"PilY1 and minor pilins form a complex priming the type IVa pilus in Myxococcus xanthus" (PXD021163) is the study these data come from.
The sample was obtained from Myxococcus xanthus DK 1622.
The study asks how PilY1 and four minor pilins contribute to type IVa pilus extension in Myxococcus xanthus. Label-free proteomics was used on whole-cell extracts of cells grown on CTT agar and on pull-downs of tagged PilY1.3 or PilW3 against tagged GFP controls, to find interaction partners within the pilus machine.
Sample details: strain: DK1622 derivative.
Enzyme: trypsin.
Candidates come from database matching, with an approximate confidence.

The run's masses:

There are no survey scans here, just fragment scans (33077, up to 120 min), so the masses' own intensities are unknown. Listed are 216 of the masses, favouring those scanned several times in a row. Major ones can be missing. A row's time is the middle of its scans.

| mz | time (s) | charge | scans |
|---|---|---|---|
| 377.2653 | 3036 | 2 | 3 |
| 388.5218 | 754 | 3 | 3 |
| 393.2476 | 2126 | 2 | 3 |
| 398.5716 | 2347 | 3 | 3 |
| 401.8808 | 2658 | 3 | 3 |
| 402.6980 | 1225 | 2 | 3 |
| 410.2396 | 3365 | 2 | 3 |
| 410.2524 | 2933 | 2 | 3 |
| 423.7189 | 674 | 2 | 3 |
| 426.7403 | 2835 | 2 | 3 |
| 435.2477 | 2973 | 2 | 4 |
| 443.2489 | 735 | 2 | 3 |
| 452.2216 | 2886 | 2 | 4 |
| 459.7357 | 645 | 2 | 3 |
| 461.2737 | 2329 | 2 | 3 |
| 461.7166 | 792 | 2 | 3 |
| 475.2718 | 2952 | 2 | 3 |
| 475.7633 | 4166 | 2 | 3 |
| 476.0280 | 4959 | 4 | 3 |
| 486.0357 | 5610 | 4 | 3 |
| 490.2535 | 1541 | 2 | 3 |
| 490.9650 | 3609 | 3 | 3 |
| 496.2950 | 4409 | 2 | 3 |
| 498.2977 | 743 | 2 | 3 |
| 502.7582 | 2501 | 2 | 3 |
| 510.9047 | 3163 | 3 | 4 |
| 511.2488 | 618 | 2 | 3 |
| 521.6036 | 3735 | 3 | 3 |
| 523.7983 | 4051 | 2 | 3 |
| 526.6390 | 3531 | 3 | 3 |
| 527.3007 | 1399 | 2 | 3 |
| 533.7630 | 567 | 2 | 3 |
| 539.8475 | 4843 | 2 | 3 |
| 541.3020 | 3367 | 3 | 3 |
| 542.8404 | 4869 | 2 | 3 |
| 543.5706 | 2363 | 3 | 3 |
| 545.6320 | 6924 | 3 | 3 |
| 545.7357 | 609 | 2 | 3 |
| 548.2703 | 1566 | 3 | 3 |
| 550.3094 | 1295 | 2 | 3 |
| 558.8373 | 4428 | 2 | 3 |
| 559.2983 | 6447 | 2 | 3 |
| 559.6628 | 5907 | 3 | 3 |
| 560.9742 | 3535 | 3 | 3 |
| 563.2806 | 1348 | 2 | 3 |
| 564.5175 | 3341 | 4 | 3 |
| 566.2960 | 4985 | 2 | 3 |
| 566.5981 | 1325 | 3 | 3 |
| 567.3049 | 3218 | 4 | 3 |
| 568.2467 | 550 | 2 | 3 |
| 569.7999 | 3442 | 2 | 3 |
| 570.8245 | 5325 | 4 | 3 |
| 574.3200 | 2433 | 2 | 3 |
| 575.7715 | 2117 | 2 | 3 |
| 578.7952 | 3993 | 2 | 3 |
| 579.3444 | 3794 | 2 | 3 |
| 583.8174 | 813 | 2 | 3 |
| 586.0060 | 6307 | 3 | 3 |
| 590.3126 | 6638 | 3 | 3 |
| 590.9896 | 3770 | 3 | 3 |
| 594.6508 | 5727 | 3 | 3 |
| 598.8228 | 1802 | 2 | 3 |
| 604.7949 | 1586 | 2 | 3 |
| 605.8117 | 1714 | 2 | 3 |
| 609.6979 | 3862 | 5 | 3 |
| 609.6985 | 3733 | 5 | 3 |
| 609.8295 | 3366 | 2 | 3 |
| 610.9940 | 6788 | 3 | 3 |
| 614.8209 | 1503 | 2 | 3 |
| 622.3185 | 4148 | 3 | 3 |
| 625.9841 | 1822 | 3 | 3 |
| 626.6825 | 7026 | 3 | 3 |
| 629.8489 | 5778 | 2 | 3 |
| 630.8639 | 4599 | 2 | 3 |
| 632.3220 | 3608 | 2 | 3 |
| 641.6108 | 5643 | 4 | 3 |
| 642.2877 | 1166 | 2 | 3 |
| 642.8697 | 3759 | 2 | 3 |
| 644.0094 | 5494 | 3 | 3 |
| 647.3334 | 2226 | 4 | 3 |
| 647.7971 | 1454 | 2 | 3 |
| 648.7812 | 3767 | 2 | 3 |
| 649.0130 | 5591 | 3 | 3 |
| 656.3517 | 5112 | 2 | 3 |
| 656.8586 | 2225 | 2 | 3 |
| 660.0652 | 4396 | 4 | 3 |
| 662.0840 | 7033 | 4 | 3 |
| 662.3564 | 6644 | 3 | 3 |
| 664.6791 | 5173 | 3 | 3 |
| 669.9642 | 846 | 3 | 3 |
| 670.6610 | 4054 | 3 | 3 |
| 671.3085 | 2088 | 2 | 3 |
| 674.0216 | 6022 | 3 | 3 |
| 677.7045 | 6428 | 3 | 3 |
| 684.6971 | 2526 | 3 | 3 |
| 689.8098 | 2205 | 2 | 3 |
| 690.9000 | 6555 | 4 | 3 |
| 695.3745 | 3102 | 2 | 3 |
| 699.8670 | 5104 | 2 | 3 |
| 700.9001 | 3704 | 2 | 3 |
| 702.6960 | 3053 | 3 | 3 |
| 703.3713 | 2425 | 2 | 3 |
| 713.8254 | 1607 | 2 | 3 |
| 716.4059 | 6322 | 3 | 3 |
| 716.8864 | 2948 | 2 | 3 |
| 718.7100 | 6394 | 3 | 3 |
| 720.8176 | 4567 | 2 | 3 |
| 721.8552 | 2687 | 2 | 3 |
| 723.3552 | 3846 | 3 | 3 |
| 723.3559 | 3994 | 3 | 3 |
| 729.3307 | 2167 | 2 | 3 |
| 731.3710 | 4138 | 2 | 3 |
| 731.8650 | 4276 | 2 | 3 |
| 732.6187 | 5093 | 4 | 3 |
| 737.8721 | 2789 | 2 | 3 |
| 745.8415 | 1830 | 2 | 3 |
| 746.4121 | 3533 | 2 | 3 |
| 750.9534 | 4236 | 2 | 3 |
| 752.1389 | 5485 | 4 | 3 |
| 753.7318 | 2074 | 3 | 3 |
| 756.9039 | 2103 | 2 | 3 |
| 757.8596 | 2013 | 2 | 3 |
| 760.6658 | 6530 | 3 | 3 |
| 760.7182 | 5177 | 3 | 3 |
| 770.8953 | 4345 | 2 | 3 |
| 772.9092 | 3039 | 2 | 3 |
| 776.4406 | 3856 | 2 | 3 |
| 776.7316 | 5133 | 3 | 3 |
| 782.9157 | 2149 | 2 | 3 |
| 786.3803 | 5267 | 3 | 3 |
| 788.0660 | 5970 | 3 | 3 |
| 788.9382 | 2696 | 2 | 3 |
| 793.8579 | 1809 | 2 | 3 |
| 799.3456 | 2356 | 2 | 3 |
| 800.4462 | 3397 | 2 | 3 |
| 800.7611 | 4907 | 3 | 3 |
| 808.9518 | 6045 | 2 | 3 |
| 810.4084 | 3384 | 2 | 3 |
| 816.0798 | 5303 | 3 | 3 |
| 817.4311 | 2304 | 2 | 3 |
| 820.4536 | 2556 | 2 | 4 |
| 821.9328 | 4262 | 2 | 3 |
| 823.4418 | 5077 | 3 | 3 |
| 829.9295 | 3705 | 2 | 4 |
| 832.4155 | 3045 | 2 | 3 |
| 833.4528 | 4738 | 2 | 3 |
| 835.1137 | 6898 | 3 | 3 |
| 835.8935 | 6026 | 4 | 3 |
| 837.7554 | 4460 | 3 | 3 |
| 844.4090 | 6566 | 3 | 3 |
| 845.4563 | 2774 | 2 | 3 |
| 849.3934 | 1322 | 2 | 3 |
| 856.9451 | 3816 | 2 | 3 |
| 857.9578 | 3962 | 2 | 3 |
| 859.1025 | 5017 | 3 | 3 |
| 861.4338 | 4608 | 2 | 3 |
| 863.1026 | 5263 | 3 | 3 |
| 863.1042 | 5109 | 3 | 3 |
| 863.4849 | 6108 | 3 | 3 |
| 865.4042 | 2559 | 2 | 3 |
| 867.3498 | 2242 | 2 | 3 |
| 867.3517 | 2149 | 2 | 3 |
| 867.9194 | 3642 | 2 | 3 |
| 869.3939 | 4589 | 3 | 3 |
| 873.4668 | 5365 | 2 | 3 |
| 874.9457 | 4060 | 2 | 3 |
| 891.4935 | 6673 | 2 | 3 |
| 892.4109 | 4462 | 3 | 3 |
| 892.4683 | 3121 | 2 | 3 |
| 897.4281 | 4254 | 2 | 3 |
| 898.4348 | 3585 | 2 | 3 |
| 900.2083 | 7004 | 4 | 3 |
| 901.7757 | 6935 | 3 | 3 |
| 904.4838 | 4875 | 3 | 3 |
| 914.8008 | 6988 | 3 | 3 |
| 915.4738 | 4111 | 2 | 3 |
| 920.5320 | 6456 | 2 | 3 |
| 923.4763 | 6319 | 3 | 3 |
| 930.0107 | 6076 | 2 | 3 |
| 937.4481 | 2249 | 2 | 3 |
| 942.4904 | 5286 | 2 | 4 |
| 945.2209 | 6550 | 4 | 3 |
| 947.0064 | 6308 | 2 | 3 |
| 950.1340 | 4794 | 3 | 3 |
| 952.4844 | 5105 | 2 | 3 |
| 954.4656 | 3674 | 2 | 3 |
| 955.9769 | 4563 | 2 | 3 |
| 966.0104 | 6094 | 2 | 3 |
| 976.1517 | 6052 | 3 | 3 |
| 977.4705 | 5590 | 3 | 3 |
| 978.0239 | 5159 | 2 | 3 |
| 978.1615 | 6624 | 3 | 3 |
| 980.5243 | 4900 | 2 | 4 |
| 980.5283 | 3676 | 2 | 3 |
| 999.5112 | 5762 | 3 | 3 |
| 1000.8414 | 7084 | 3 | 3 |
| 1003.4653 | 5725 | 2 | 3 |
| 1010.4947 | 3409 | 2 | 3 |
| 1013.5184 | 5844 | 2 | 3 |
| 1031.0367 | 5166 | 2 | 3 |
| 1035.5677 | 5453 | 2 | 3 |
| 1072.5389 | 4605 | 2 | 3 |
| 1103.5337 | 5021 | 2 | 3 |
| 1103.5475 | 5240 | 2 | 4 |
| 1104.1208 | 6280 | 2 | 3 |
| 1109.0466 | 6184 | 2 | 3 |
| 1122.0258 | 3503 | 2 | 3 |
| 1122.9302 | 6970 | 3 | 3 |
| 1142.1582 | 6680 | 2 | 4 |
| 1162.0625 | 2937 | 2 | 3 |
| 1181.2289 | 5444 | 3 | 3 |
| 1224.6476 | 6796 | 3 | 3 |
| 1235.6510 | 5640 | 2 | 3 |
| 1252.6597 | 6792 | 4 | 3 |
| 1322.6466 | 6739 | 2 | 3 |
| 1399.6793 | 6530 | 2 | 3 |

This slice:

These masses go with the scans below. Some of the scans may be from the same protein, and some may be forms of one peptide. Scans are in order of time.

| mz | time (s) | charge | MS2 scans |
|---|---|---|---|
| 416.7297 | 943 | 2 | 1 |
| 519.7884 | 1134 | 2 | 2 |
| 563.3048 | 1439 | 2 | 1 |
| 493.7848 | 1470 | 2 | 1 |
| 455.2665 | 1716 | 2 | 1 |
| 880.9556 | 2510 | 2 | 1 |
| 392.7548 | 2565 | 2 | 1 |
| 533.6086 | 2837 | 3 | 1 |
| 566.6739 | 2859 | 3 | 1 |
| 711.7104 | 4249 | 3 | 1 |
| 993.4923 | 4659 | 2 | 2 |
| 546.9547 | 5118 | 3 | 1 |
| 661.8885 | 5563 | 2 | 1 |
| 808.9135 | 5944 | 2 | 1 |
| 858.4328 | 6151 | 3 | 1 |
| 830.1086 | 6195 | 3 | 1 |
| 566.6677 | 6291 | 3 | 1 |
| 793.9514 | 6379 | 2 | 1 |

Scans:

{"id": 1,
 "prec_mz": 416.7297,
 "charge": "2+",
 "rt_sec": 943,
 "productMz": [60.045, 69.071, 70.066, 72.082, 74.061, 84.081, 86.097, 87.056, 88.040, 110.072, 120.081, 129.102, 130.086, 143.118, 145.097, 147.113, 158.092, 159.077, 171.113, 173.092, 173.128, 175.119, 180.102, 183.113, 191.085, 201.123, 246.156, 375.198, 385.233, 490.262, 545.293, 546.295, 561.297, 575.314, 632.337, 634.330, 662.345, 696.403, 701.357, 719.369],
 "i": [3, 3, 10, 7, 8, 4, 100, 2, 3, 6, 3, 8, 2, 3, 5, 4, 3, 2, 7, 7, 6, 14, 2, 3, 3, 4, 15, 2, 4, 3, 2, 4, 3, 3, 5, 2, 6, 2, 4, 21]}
Peptide: IGSSLEAR - 95%
From: Isoleucine--tRNA ligase (ileS, A0A7Y4IJU6)
Peak identities: y1 (175.12) | y2 (246.16) | y3 (375.20) | y5 (575.31) | y6 (662.35) | y7 (719.37) | b2 (171.11) | y1-NH3 (158.09) | y7-H2O (701.36) | a2 (143.12) | internal SL-CO (173.13) | internal SL-H2O (183.11) | internal SL (201.12) | immonium S (60.05) | immonium L/I (86.10)

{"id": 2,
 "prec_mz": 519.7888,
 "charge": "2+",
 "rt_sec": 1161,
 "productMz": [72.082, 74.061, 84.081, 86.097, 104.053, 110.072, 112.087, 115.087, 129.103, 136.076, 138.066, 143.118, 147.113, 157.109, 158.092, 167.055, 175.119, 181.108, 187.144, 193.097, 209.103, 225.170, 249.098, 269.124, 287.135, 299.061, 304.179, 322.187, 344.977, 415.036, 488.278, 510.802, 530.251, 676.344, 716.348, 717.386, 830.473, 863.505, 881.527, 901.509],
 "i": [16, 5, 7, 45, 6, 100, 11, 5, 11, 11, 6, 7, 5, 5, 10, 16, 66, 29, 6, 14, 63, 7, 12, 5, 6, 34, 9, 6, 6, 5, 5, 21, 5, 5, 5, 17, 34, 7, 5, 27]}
Peptide: HAITQALER - 99%
From: Sigma-54 dependent DNA-binding response regulator Nla19 (nla19, Q1DDD5)
Peak identities: y1 (175.12) | y4 (488.28) | y6 (717.39) | y7 (830.47) | y8 (901.51) | b2 (209.10) | b3 (322.19) | y1-H2O (157.11) | y1-NH3 (158.09) | y2-NH3 (287.14) | b3-H2O (304.18) | a2 (181.11) | immonium T (74.06) | immonium L/I (86.10) | immonium H (110.07) | immonium R-NH3 (112.09)

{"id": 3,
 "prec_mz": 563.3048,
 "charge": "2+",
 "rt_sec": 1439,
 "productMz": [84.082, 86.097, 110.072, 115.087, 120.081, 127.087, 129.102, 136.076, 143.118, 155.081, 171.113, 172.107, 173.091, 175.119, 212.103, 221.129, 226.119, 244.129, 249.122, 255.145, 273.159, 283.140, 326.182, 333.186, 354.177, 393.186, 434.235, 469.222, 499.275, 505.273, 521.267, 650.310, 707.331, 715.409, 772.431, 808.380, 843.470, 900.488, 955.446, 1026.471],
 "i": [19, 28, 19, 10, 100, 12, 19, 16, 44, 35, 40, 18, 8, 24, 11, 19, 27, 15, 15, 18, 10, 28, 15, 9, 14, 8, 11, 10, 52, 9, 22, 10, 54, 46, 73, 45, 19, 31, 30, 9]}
Peptide: AGPGAGPLATSAR - 99%
From: Uncharacterized protein (MXAN_2343, Q1D9W0)
Peak identities: y1 (175.12) | y3 (333.19) | y4 (434.24) | y5 (505.27) | y7 (715.41) | y8 (772.43) | y9 (843.47) | y10 (900.49) | y11^2 (499.28) | b3 (226.12) | b4 (283.14) | b5 (354.18) | b6-H2O (393.19) | a4 (255.15) | a5 (326.18) | internal GPG (212.10) | immonium L/I (86.10)
Probable co-eluting peptide: VAFTGETSTGR (2+, m/z 563.28): b2 (171.11) | y5 (521.27) | y6 (650.31) | y7 (707.33) | y8 (808.38) | y9 (955.45)

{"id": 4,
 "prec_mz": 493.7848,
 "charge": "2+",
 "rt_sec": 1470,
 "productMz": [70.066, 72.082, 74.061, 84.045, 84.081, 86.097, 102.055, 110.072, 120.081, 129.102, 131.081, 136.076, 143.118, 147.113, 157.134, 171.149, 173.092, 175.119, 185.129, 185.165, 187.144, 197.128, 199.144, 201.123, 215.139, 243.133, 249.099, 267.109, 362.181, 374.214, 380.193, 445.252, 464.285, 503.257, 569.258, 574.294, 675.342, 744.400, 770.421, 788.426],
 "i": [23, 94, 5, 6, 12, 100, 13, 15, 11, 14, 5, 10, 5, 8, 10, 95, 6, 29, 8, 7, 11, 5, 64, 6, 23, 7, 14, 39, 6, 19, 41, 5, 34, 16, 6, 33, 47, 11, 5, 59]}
Peptide: VVLTAEGAAR - 99%
From: Isoleucine--tRNA ligase (ileS, A0A7Y4IJU6)
Peak identities: y1 (175.12) | y4 (374.21) | y5 (503.26) | y6 (574.29) | y7 (675.34) | y8 (788.43) | b2 (199.14) | y8-H2O (770.42) | a2 (171.15) | internal TA (173.09) | internal LT-CO (187.14) | internal LT-H2O (197.13) | internal LT (215.14) | immonium V (72.08) | immonium T (74.06) | immonium E-H2O (84.05) | immonium L/I (86.10) | immonium E (102.06)

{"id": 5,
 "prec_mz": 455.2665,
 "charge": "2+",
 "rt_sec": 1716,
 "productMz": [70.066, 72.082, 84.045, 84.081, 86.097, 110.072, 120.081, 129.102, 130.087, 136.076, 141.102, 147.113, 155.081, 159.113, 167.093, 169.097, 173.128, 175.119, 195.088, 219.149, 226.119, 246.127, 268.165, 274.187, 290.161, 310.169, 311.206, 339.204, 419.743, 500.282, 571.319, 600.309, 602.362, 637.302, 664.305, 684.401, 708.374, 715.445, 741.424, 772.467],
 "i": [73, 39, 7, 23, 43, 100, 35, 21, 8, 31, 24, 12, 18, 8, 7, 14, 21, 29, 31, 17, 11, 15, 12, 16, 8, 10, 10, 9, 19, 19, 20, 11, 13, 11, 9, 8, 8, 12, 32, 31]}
Peptide: HGLSALVGR - 99%
From: Sigma-54 dependent DNA-binding response regulator Nla19 (nla19, Q1DDD5)
Peak identities: y1 (175.12) | y6 (602.36) | y7 (715.45) | y8 (772.47) | b2 (195.09) | a2 (167.09) | immonium V (72.08) | immonium L/I (86.10) | immonium H (110.07)

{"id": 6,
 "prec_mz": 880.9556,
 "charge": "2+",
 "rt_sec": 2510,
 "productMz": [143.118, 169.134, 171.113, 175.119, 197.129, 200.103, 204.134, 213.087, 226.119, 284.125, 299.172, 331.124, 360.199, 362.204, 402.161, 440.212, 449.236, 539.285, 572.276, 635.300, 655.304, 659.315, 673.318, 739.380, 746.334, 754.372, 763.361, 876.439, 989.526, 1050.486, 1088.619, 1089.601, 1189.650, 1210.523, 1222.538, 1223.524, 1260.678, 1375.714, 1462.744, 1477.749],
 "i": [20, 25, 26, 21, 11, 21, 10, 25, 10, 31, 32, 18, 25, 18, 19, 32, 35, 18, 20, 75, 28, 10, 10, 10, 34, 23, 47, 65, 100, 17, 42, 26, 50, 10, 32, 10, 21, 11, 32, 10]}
Peptide: VAQSDATVLIQGESGTGK - 99%
From: Sigma-54 dependent DNA-binding response regulator Nla19 (nla19, Q1DDD5)
Peak identities: y2 (204.13) | y4 (362.20) | y5 (449.24) | y7 (635.30) | y8 (763.36) | y9 (876.44) | y10 (989.53) | y12 (1189.65) | y13 (1260.68) | y14 (1375.71) | y15 (1462.74) | b2 (171.11) | b3 (299.17) | b6 (572.28) | b7 (673.32) | y8-NH3 (746.33) | b7-H2O (655.30) | b8-H2O (754.37) | a2 (143.12) | internal AQ (200.10) | internal QSD (331.12) | internal AQSD (402.16)

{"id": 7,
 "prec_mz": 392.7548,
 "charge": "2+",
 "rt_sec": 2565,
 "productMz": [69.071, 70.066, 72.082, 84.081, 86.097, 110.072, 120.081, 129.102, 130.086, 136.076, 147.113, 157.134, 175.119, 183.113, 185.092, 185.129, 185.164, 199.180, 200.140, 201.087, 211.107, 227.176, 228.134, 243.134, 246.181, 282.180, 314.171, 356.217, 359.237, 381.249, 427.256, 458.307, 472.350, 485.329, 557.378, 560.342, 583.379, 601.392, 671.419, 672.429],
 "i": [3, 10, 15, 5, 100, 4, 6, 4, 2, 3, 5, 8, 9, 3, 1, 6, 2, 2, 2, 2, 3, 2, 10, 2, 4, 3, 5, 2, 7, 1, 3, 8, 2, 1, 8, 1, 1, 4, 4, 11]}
Peptide: LNVVALR - 90% or LNVVAIR - 5%
The I/L forms fit the peaks equally well.
From: Sigma-54 dependent DNA-binding response regulator Nla19 (nla19, Q1DDD5)
Peak identities for the first candidate: y1 (175.12) | y3 (359.24) | y4 (458.31) | y5 (557.38) | y6 (671.42) | b2 (228.13) | b2-NH3 (211.11) | a2 (200.14) | internal AL-CO (157.13) | internal AL (185.13) | immonium V (72.08) | immonium L/I (86.10)

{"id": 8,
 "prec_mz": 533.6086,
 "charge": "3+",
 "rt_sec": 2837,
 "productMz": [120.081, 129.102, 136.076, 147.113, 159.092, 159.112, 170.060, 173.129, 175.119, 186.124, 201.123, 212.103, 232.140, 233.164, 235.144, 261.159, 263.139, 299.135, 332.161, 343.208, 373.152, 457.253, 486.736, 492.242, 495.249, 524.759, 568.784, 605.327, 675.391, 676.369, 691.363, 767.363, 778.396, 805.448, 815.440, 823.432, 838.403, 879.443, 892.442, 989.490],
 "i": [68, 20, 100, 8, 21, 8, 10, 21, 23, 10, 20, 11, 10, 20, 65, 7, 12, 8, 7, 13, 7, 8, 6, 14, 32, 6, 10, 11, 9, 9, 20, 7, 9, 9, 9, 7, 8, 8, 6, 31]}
Peptide: YVSLFPNSPHNPAR - 99%
From: Subtilisin-like protease PopC (popC, Q1DFT5)
Peak identities: y1 (175.12) | y3 (343.21) | y4 (457.25) | y6 (691.36) | y7 (778.40) | y8 (892.44) | y9 (989.49) | y9^2 (495.25) | y10^2 (568.78) | b2 (263.14) | y9-NH3^2 (486.74) | b3-H2O (332.16) | a2 (235.14) | internal SL-CO (173.13) | internal SL (201.12) | internal PN (212.10) | internal LF-CO (233.16) | internal LF (261.16) | internal PNS (299.14) | immonium F (120.08) | immonium Y (136.08)

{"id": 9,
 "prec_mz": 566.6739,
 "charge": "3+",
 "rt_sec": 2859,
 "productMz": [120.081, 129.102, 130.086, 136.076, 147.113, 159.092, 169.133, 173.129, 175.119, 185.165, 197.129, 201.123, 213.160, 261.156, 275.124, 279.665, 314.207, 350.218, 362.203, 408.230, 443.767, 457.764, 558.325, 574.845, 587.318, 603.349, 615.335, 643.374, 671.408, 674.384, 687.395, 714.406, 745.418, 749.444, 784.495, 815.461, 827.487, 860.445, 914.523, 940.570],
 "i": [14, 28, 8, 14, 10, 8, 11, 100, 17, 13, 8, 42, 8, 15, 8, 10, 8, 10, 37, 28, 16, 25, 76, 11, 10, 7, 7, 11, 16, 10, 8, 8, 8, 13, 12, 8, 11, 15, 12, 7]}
Peptide: SLLVHHQVIIPVTGGK - 99%
From: Secondary thiamine-phosphate synthase enzyme (MXAN_2547, Q1D9A7)
Peak identities: y1 (147.11) | y3 (261.16) | y4 (362.20) | y6 (558.33) | y6^2 (279.67) | y7 (671.41) | y8 (784.50) | y11^2 (574.85) | y12^2 (643.37) | y14^2 (749.44) | b2 (201.12) | b3 (314.21) | b6 (687.40) | b7 (815.46) | b7^2 (408.23) | b8 (914.52) | b8^2 (457.76) | y1-H2O (129.10) | y1-NH3 (130.09) | a2 (173.13) | internal PV-CO (169.13) | internal LV-CO (185.17) | internal PV (197.13) | internal LV (213.16) | internal HH (275.12) | internal LVH (350.22)
Probable co-eluting peptide: GTIDAAVESIR (2+, m/z 566.31): y1 (175.12) | y5 (603.35) | y6 (674.38) | y7 (745.42) | y8 (860.45)

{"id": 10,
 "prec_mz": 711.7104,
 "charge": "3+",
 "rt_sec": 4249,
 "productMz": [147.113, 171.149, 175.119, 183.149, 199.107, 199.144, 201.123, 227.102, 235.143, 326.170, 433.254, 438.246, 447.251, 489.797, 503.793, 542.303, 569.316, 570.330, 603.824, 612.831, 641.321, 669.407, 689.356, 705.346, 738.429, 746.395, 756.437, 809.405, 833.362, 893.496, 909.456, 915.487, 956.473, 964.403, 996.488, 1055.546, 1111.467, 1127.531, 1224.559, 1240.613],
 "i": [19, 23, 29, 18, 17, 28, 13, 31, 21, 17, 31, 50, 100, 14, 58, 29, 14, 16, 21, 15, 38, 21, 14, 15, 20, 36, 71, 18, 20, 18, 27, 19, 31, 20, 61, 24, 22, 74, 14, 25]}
Peptide: RLSAAAVSHLMSYGFPGNVR - 90%
From: Sigma-54 dependent DNA-binding response regulator Nla19 (nla19, Q1DDD5)
Peak identities: y1 (175.12) | y5 (542.30) | y7 (746.40) | y8 (909.46) | y9 (996.49) | y10 (1127.53) | y11 (1240.61) | b6 (570.33) | b7 (669.41) | b8 (756.44) | b9 (893.50) | b9^2 (447.25) | b10^2 (503.79) | b11^2 (569.32) | b12^2 (612.83) | b8-H2O (738.43) | b9-H2O^2 (438.25) | b12-H2O^2 (603.82) | internal LS (201.12)

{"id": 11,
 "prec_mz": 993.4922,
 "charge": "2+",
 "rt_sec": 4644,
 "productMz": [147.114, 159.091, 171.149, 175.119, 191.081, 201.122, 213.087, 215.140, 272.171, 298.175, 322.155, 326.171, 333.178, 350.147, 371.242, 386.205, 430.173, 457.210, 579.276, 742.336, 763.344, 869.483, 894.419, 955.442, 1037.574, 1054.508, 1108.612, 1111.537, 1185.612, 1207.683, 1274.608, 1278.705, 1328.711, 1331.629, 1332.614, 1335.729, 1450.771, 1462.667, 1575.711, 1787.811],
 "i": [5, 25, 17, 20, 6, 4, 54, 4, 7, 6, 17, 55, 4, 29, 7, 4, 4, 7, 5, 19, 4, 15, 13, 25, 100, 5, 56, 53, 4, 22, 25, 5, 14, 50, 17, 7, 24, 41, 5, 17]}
Peptide: VVPDIMGYGVNVYSSTER - 90%
From: Subtilisin-like protease PopC (popC, Q1DFT5)
Peak identities: y1 (175.12) | y5 (579.28) | y6 (742.34) | y8 (955.44) | y9 (1054.51) | y10 (1111.54) | y11 (1274.61) | y12 (1331.63) | y13 (1462.67) | y16 (1787.81) | y16^2 (894.42) | a2 (171.15) | internal PDI (326.17) | internal PDIM (457.21)
Probable co-eluting peptide: YWWDGAVAPAPSSVQPVR (2+, m/z 993.49): b2 (350.15) | y3 (371.24) | y8 (869.48) | y10 (1037.57) | y11 (1108.61) | y12 (1207.68) | y15 (1450.77)

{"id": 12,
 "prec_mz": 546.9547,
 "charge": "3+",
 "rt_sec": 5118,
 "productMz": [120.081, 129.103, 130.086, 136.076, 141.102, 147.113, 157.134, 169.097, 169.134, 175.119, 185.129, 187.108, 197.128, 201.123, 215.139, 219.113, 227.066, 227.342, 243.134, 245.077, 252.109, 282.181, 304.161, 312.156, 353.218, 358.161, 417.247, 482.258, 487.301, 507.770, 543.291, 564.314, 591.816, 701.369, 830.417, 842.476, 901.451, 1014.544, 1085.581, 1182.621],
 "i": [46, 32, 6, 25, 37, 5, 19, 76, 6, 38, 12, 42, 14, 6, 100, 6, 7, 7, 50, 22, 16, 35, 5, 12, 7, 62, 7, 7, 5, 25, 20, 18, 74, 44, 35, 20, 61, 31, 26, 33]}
Peptide: LEDVPALAEHFLER - 99%
From: Sigma-54 dependent DNA-binding response regulator Nla19 (nla19, Q1DDD5)
Peak identities: y1 (175.12) | y2 (304.16) | y3 (417.25) | y4 (564.31) | y5 (701.37) | y6 (830.42) | y7 (901.45) | y8 (1014.54) | y8^2 (507.77) | y9 (1085.58) | y9^2 (543.29) | y10 (1182.62) | y10^2 (591.82) | b2 (243.13) | b3 (358.16) | a2 (215.14) | internal PA-CO (141.10) | internal AL-CO (157.13) | internal PA (169.10) | internal VP-CO (169.13) | internal AL (185.13) | internal VP (197.13) | internal ED-H2O (227.07) | internal ED (245.08) | internal PAL (282.18) | internal DVP (312.16) | internal PALA (353.22) | internal PALAE (482.26) | immonium F (120.08)

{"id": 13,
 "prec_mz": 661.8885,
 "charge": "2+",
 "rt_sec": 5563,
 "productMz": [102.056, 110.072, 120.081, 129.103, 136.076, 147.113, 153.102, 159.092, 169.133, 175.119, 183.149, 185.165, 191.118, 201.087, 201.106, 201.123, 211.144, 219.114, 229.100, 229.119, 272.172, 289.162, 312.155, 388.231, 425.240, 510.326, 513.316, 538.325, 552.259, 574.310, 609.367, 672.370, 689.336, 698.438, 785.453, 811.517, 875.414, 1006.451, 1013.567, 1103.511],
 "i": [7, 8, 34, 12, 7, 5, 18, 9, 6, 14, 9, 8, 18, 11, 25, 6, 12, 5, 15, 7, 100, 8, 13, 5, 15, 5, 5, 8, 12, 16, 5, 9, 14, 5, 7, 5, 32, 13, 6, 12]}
Peptide: LPVDLLALTDPR - 99%
From: Macroglobulin domain-containing protein (MXAN_0812, Q1DE48)
Peak identities: y1 (175.12) | y2 (272.17) | y6 (672.37) | y7 (785.45) | y9 (1013.57) | b2 (211.14) | b4 (425.24) | b5 (538.33) | a2 (183.15) | a5 (510.33) | internal PVD (312.16)
Probable co-eluting peptide: AFPMWDWVGGR (2+, m/z 661.31): b2 (219.11) | y3 (289.16) | y4 (388.23) | y5 (574.31) | y6 (689.34) | y7 (875.41) | y8 (1006.45) | y9 (1103.51)

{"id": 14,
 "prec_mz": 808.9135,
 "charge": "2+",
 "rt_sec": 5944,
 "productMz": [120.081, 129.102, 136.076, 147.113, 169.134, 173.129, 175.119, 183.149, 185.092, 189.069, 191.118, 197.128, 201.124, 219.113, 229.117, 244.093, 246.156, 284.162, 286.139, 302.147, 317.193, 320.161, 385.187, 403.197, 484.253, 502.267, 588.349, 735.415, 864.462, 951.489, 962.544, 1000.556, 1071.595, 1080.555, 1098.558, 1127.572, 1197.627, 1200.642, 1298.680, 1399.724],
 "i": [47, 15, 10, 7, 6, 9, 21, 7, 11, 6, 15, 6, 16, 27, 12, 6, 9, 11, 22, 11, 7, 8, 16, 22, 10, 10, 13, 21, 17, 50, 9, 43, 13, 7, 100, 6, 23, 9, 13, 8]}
Peptide: DLGMEAPLSAALSWR - 90%
From: Macroglobulin domain-containing protein (MXAN_0812, Q1DE48)
Peak identities: y1 (175.12) | y9 (1000.56) | y10 (1071.60) | y11 (1200.64) | b2 (229.12) | b3 (286.14) | a2 (201.12)

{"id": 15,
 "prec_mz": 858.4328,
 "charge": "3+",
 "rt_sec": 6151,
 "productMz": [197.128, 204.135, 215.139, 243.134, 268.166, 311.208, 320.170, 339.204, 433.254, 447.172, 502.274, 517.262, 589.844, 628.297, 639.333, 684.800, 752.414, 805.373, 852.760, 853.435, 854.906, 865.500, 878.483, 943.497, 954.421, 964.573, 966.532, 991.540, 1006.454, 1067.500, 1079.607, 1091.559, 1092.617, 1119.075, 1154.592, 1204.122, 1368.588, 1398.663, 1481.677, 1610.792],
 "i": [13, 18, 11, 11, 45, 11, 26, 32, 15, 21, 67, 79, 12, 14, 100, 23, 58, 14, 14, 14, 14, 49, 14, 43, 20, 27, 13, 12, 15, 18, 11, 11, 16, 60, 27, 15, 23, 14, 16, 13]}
Peptide: STEELQHELGEDLQVLLHGAQAR - 99%
From: Uncharacterized protein (MXAN_2343, Q1D9W0)
Peak identities: y5 (502.27) | y6 (639.33) | y6^2 (320.17) | y7 (752.41) | y8 (865.50) | y8^2 (433.25) | y9 (964.57) | y17^2 (943.50) | b4 (447.17) | b8 (954.42) | b9 (1067.50) | b12 (1368.59) | b12^2 (684.80) | b13 (1481.68) | b14^2 (805.37) | b15^2 (854.91) | p-NH3^3 (852.76) | internal EL-CO (215.14) | internal EL (243.13)

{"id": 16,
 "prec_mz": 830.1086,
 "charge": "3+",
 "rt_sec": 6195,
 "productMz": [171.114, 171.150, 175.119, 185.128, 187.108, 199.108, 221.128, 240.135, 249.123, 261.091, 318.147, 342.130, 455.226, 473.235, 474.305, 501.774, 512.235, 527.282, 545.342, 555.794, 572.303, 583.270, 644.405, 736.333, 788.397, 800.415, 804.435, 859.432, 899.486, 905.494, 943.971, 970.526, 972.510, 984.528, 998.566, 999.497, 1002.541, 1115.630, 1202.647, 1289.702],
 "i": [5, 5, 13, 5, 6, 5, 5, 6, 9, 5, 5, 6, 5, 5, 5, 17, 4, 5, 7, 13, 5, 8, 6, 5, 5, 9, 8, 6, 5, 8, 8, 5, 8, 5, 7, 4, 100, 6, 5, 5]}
Peptide: VSASGAVLDVATGASSLPTC(cam)VASVLR - 99%
From: Macroglobulin domain-containing protein (MXAN_0812, Q1DE48)
Peak identities: y1 (175.12) | y4 (474.31) | y5 (545.34) | y6 (644.41) | y7 (804.44) | y8 (905.49) | y9 (1002.54) | y9^2 (501.77) | y10 (1115.63) | y11 (1202.65) | y12 (1289.70) | b2 (187.11) | b6 (473.24) | b7 (572.30) | b9 (800.42) | b10 (899.49) | b11 (970.53) | y9-H2O (984.53) | b3-H2O (240.14) | b6-H2O (455.23) | internal AV (171.11) | internal PT (199.11)

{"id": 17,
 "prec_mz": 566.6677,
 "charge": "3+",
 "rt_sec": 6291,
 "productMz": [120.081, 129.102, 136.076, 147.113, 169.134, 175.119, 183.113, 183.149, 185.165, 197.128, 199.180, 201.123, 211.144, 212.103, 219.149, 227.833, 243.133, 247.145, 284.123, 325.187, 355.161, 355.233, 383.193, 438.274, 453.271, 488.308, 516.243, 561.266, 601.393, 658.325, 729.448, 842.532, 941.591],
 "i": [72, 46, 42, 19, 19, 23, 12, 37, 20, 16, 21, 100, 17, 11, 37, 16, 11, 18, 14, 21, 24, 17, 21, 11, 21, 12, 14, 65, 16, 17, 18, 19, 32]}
Peptide: VFEANPVVIQLLVEK - 99%
From: Isoleucine--tRNA ligase (ileS, A0A7Y4IJU6)
Peak identities: y1 (147.11) | y4 (488.31) | y5 (601.39) | y6 (729.45) | y7 (842.53) | b2 (247.15) | b5 (561.27) | b6 (658.33) | y1-H2O (129.10) | a2 (219.15) | internal IQL (355.23) | immonium F (120.08)

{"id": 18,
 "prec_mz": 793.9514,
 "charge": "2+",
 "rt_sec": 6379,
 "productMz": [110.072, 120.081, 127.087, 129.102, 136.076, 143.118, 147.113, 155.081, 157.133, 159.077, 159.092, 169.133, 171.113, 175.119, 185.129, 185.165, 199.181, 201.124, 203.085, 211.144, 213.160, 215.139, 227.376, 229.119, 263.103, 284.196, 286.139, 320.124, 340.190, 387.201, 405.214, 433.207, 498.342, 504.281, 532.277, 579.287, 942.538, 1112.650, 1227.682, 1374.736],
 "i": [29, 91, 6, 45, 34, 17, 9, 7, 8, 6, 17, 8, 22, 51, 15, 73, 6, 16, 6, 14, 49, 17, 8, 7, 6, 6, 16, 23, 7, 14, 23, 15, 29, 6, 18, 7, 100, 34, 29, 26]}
Peptide: IVFDGIFPAEPLLR - 99%
From: Transcriptional regulator, LysR family (MXAN_5492, Q1D138)
Peak identities: y1 (175.12) | y4 (498.34) | y8 (942.54) | y10 (1112.65) | y11 (1227.68) | y12 (1374.74) | b2 (213.16) | b5 (532.28) | a2 (185.17) | a5 (504.28) | internal GI-CO (143.12) | internal GI (171.11) | internal PL (211.14) | internal FD (263.10) | internal DGI (286.14) | internal FDG (320.12) | internal EPL (340.19) | internal FDGI (433.21) | immonium F (120.08)

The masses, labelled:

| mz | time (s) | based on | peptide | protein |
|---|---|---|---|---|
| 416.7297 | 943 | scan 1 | IGSSLEAR | ileS |
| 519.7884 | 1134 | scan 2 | HAITQALER | nla19 |
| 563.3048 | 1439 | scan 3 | AGPGAGPLATSAR | Uncharacterized protein (Q1D9W0) |
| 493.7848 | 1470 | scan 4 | VVLTAEGAAR | ileS |
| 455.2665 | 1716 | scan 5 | HGLSALVGR | nla19 |
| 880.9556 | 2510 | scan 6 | VAQSDATVLIQGESGTGK | nla19 |
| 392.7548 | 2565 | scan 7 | LNVVALR | nla19 |
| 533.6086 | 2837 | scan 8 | YVSLFPNSPHNPAR | popC |
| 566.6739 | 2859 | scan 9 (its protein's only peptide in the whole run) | SLLVHHQVIIPVTGGK | Secondary thiamine-phosphate synthase enzyme (Q1D9A7) (rests on one peptide) |
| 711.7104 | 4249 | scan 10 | RLSAAAVSHLMSYGFPGNVR | nla19 |
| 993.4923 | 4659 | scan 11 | VVPDIMGYGVNVYSSTER | popC |
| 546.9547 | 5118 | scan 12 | LEDVPALAEHFLER | nla19 |
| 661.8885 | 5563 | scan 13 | LPVDLLALTDPR | Macroglobulin domain-containing protein (Q1DE48) |
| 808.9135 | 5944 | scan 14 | DLGMEAPLSAALSWR | Macroglobulin domain-containing protein (Q1DE48) |
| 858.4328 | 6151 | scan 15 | STEELQHELGEDLQVLLHGAQAR | Uncharacterized protein (Q1D9W0) |
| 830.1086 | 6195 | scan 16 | VSASGAVLDVATGASSLPTC(cam)VASVLR | Macroglobulin domain-containing protein (Q1DE48) |
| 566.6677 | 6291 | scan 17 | VFEANPVVIQLLVEK | ileS |
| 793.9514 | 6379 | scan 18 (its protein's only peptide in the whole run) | IVFDGIFPAEPLLR | Transcriptional regulator, LysR family (Q1D138) (rests on one peptide) |

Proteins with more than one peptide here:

- Scans 1, 4 and 17: 3 peptides of Isoleucine--tRNA ligase (ileS, A0A7Y4IJU6). These scans cover residues 404-418 and 867-884 of its 966 residues.
- Scans 2, 5, 6, 7, 10 and 12: 6 peptides of Sigma-54 dependent DNA-binding response regulator Nla19 (nla19, Q1DDD5). These scans cover residues 146-154, 168-185, 312-318, 326-339, 349-368 and 437-445 of its 482 residues.
- Scans 3 and 15: 2 peptides of Uncharacterized protein (MXAN_2343, Q1D9W0). These scans cover residues 68-80 and 122-144 of its 256 residues.
- Scans 8 and 11: 2 peptides of Subtilisin-like protease PopC (popC, Q1DFT5). These scans cover residues 220-233 and 391-408 of its 475 residues.
- Scans 13, 14 and 16: 3 peptides of Macroglobulin domain-containing protein (MXAN_0812, Q1DE48). These scans cover residues 528-553, 611-625 and 998-1009 of its 1034 residues.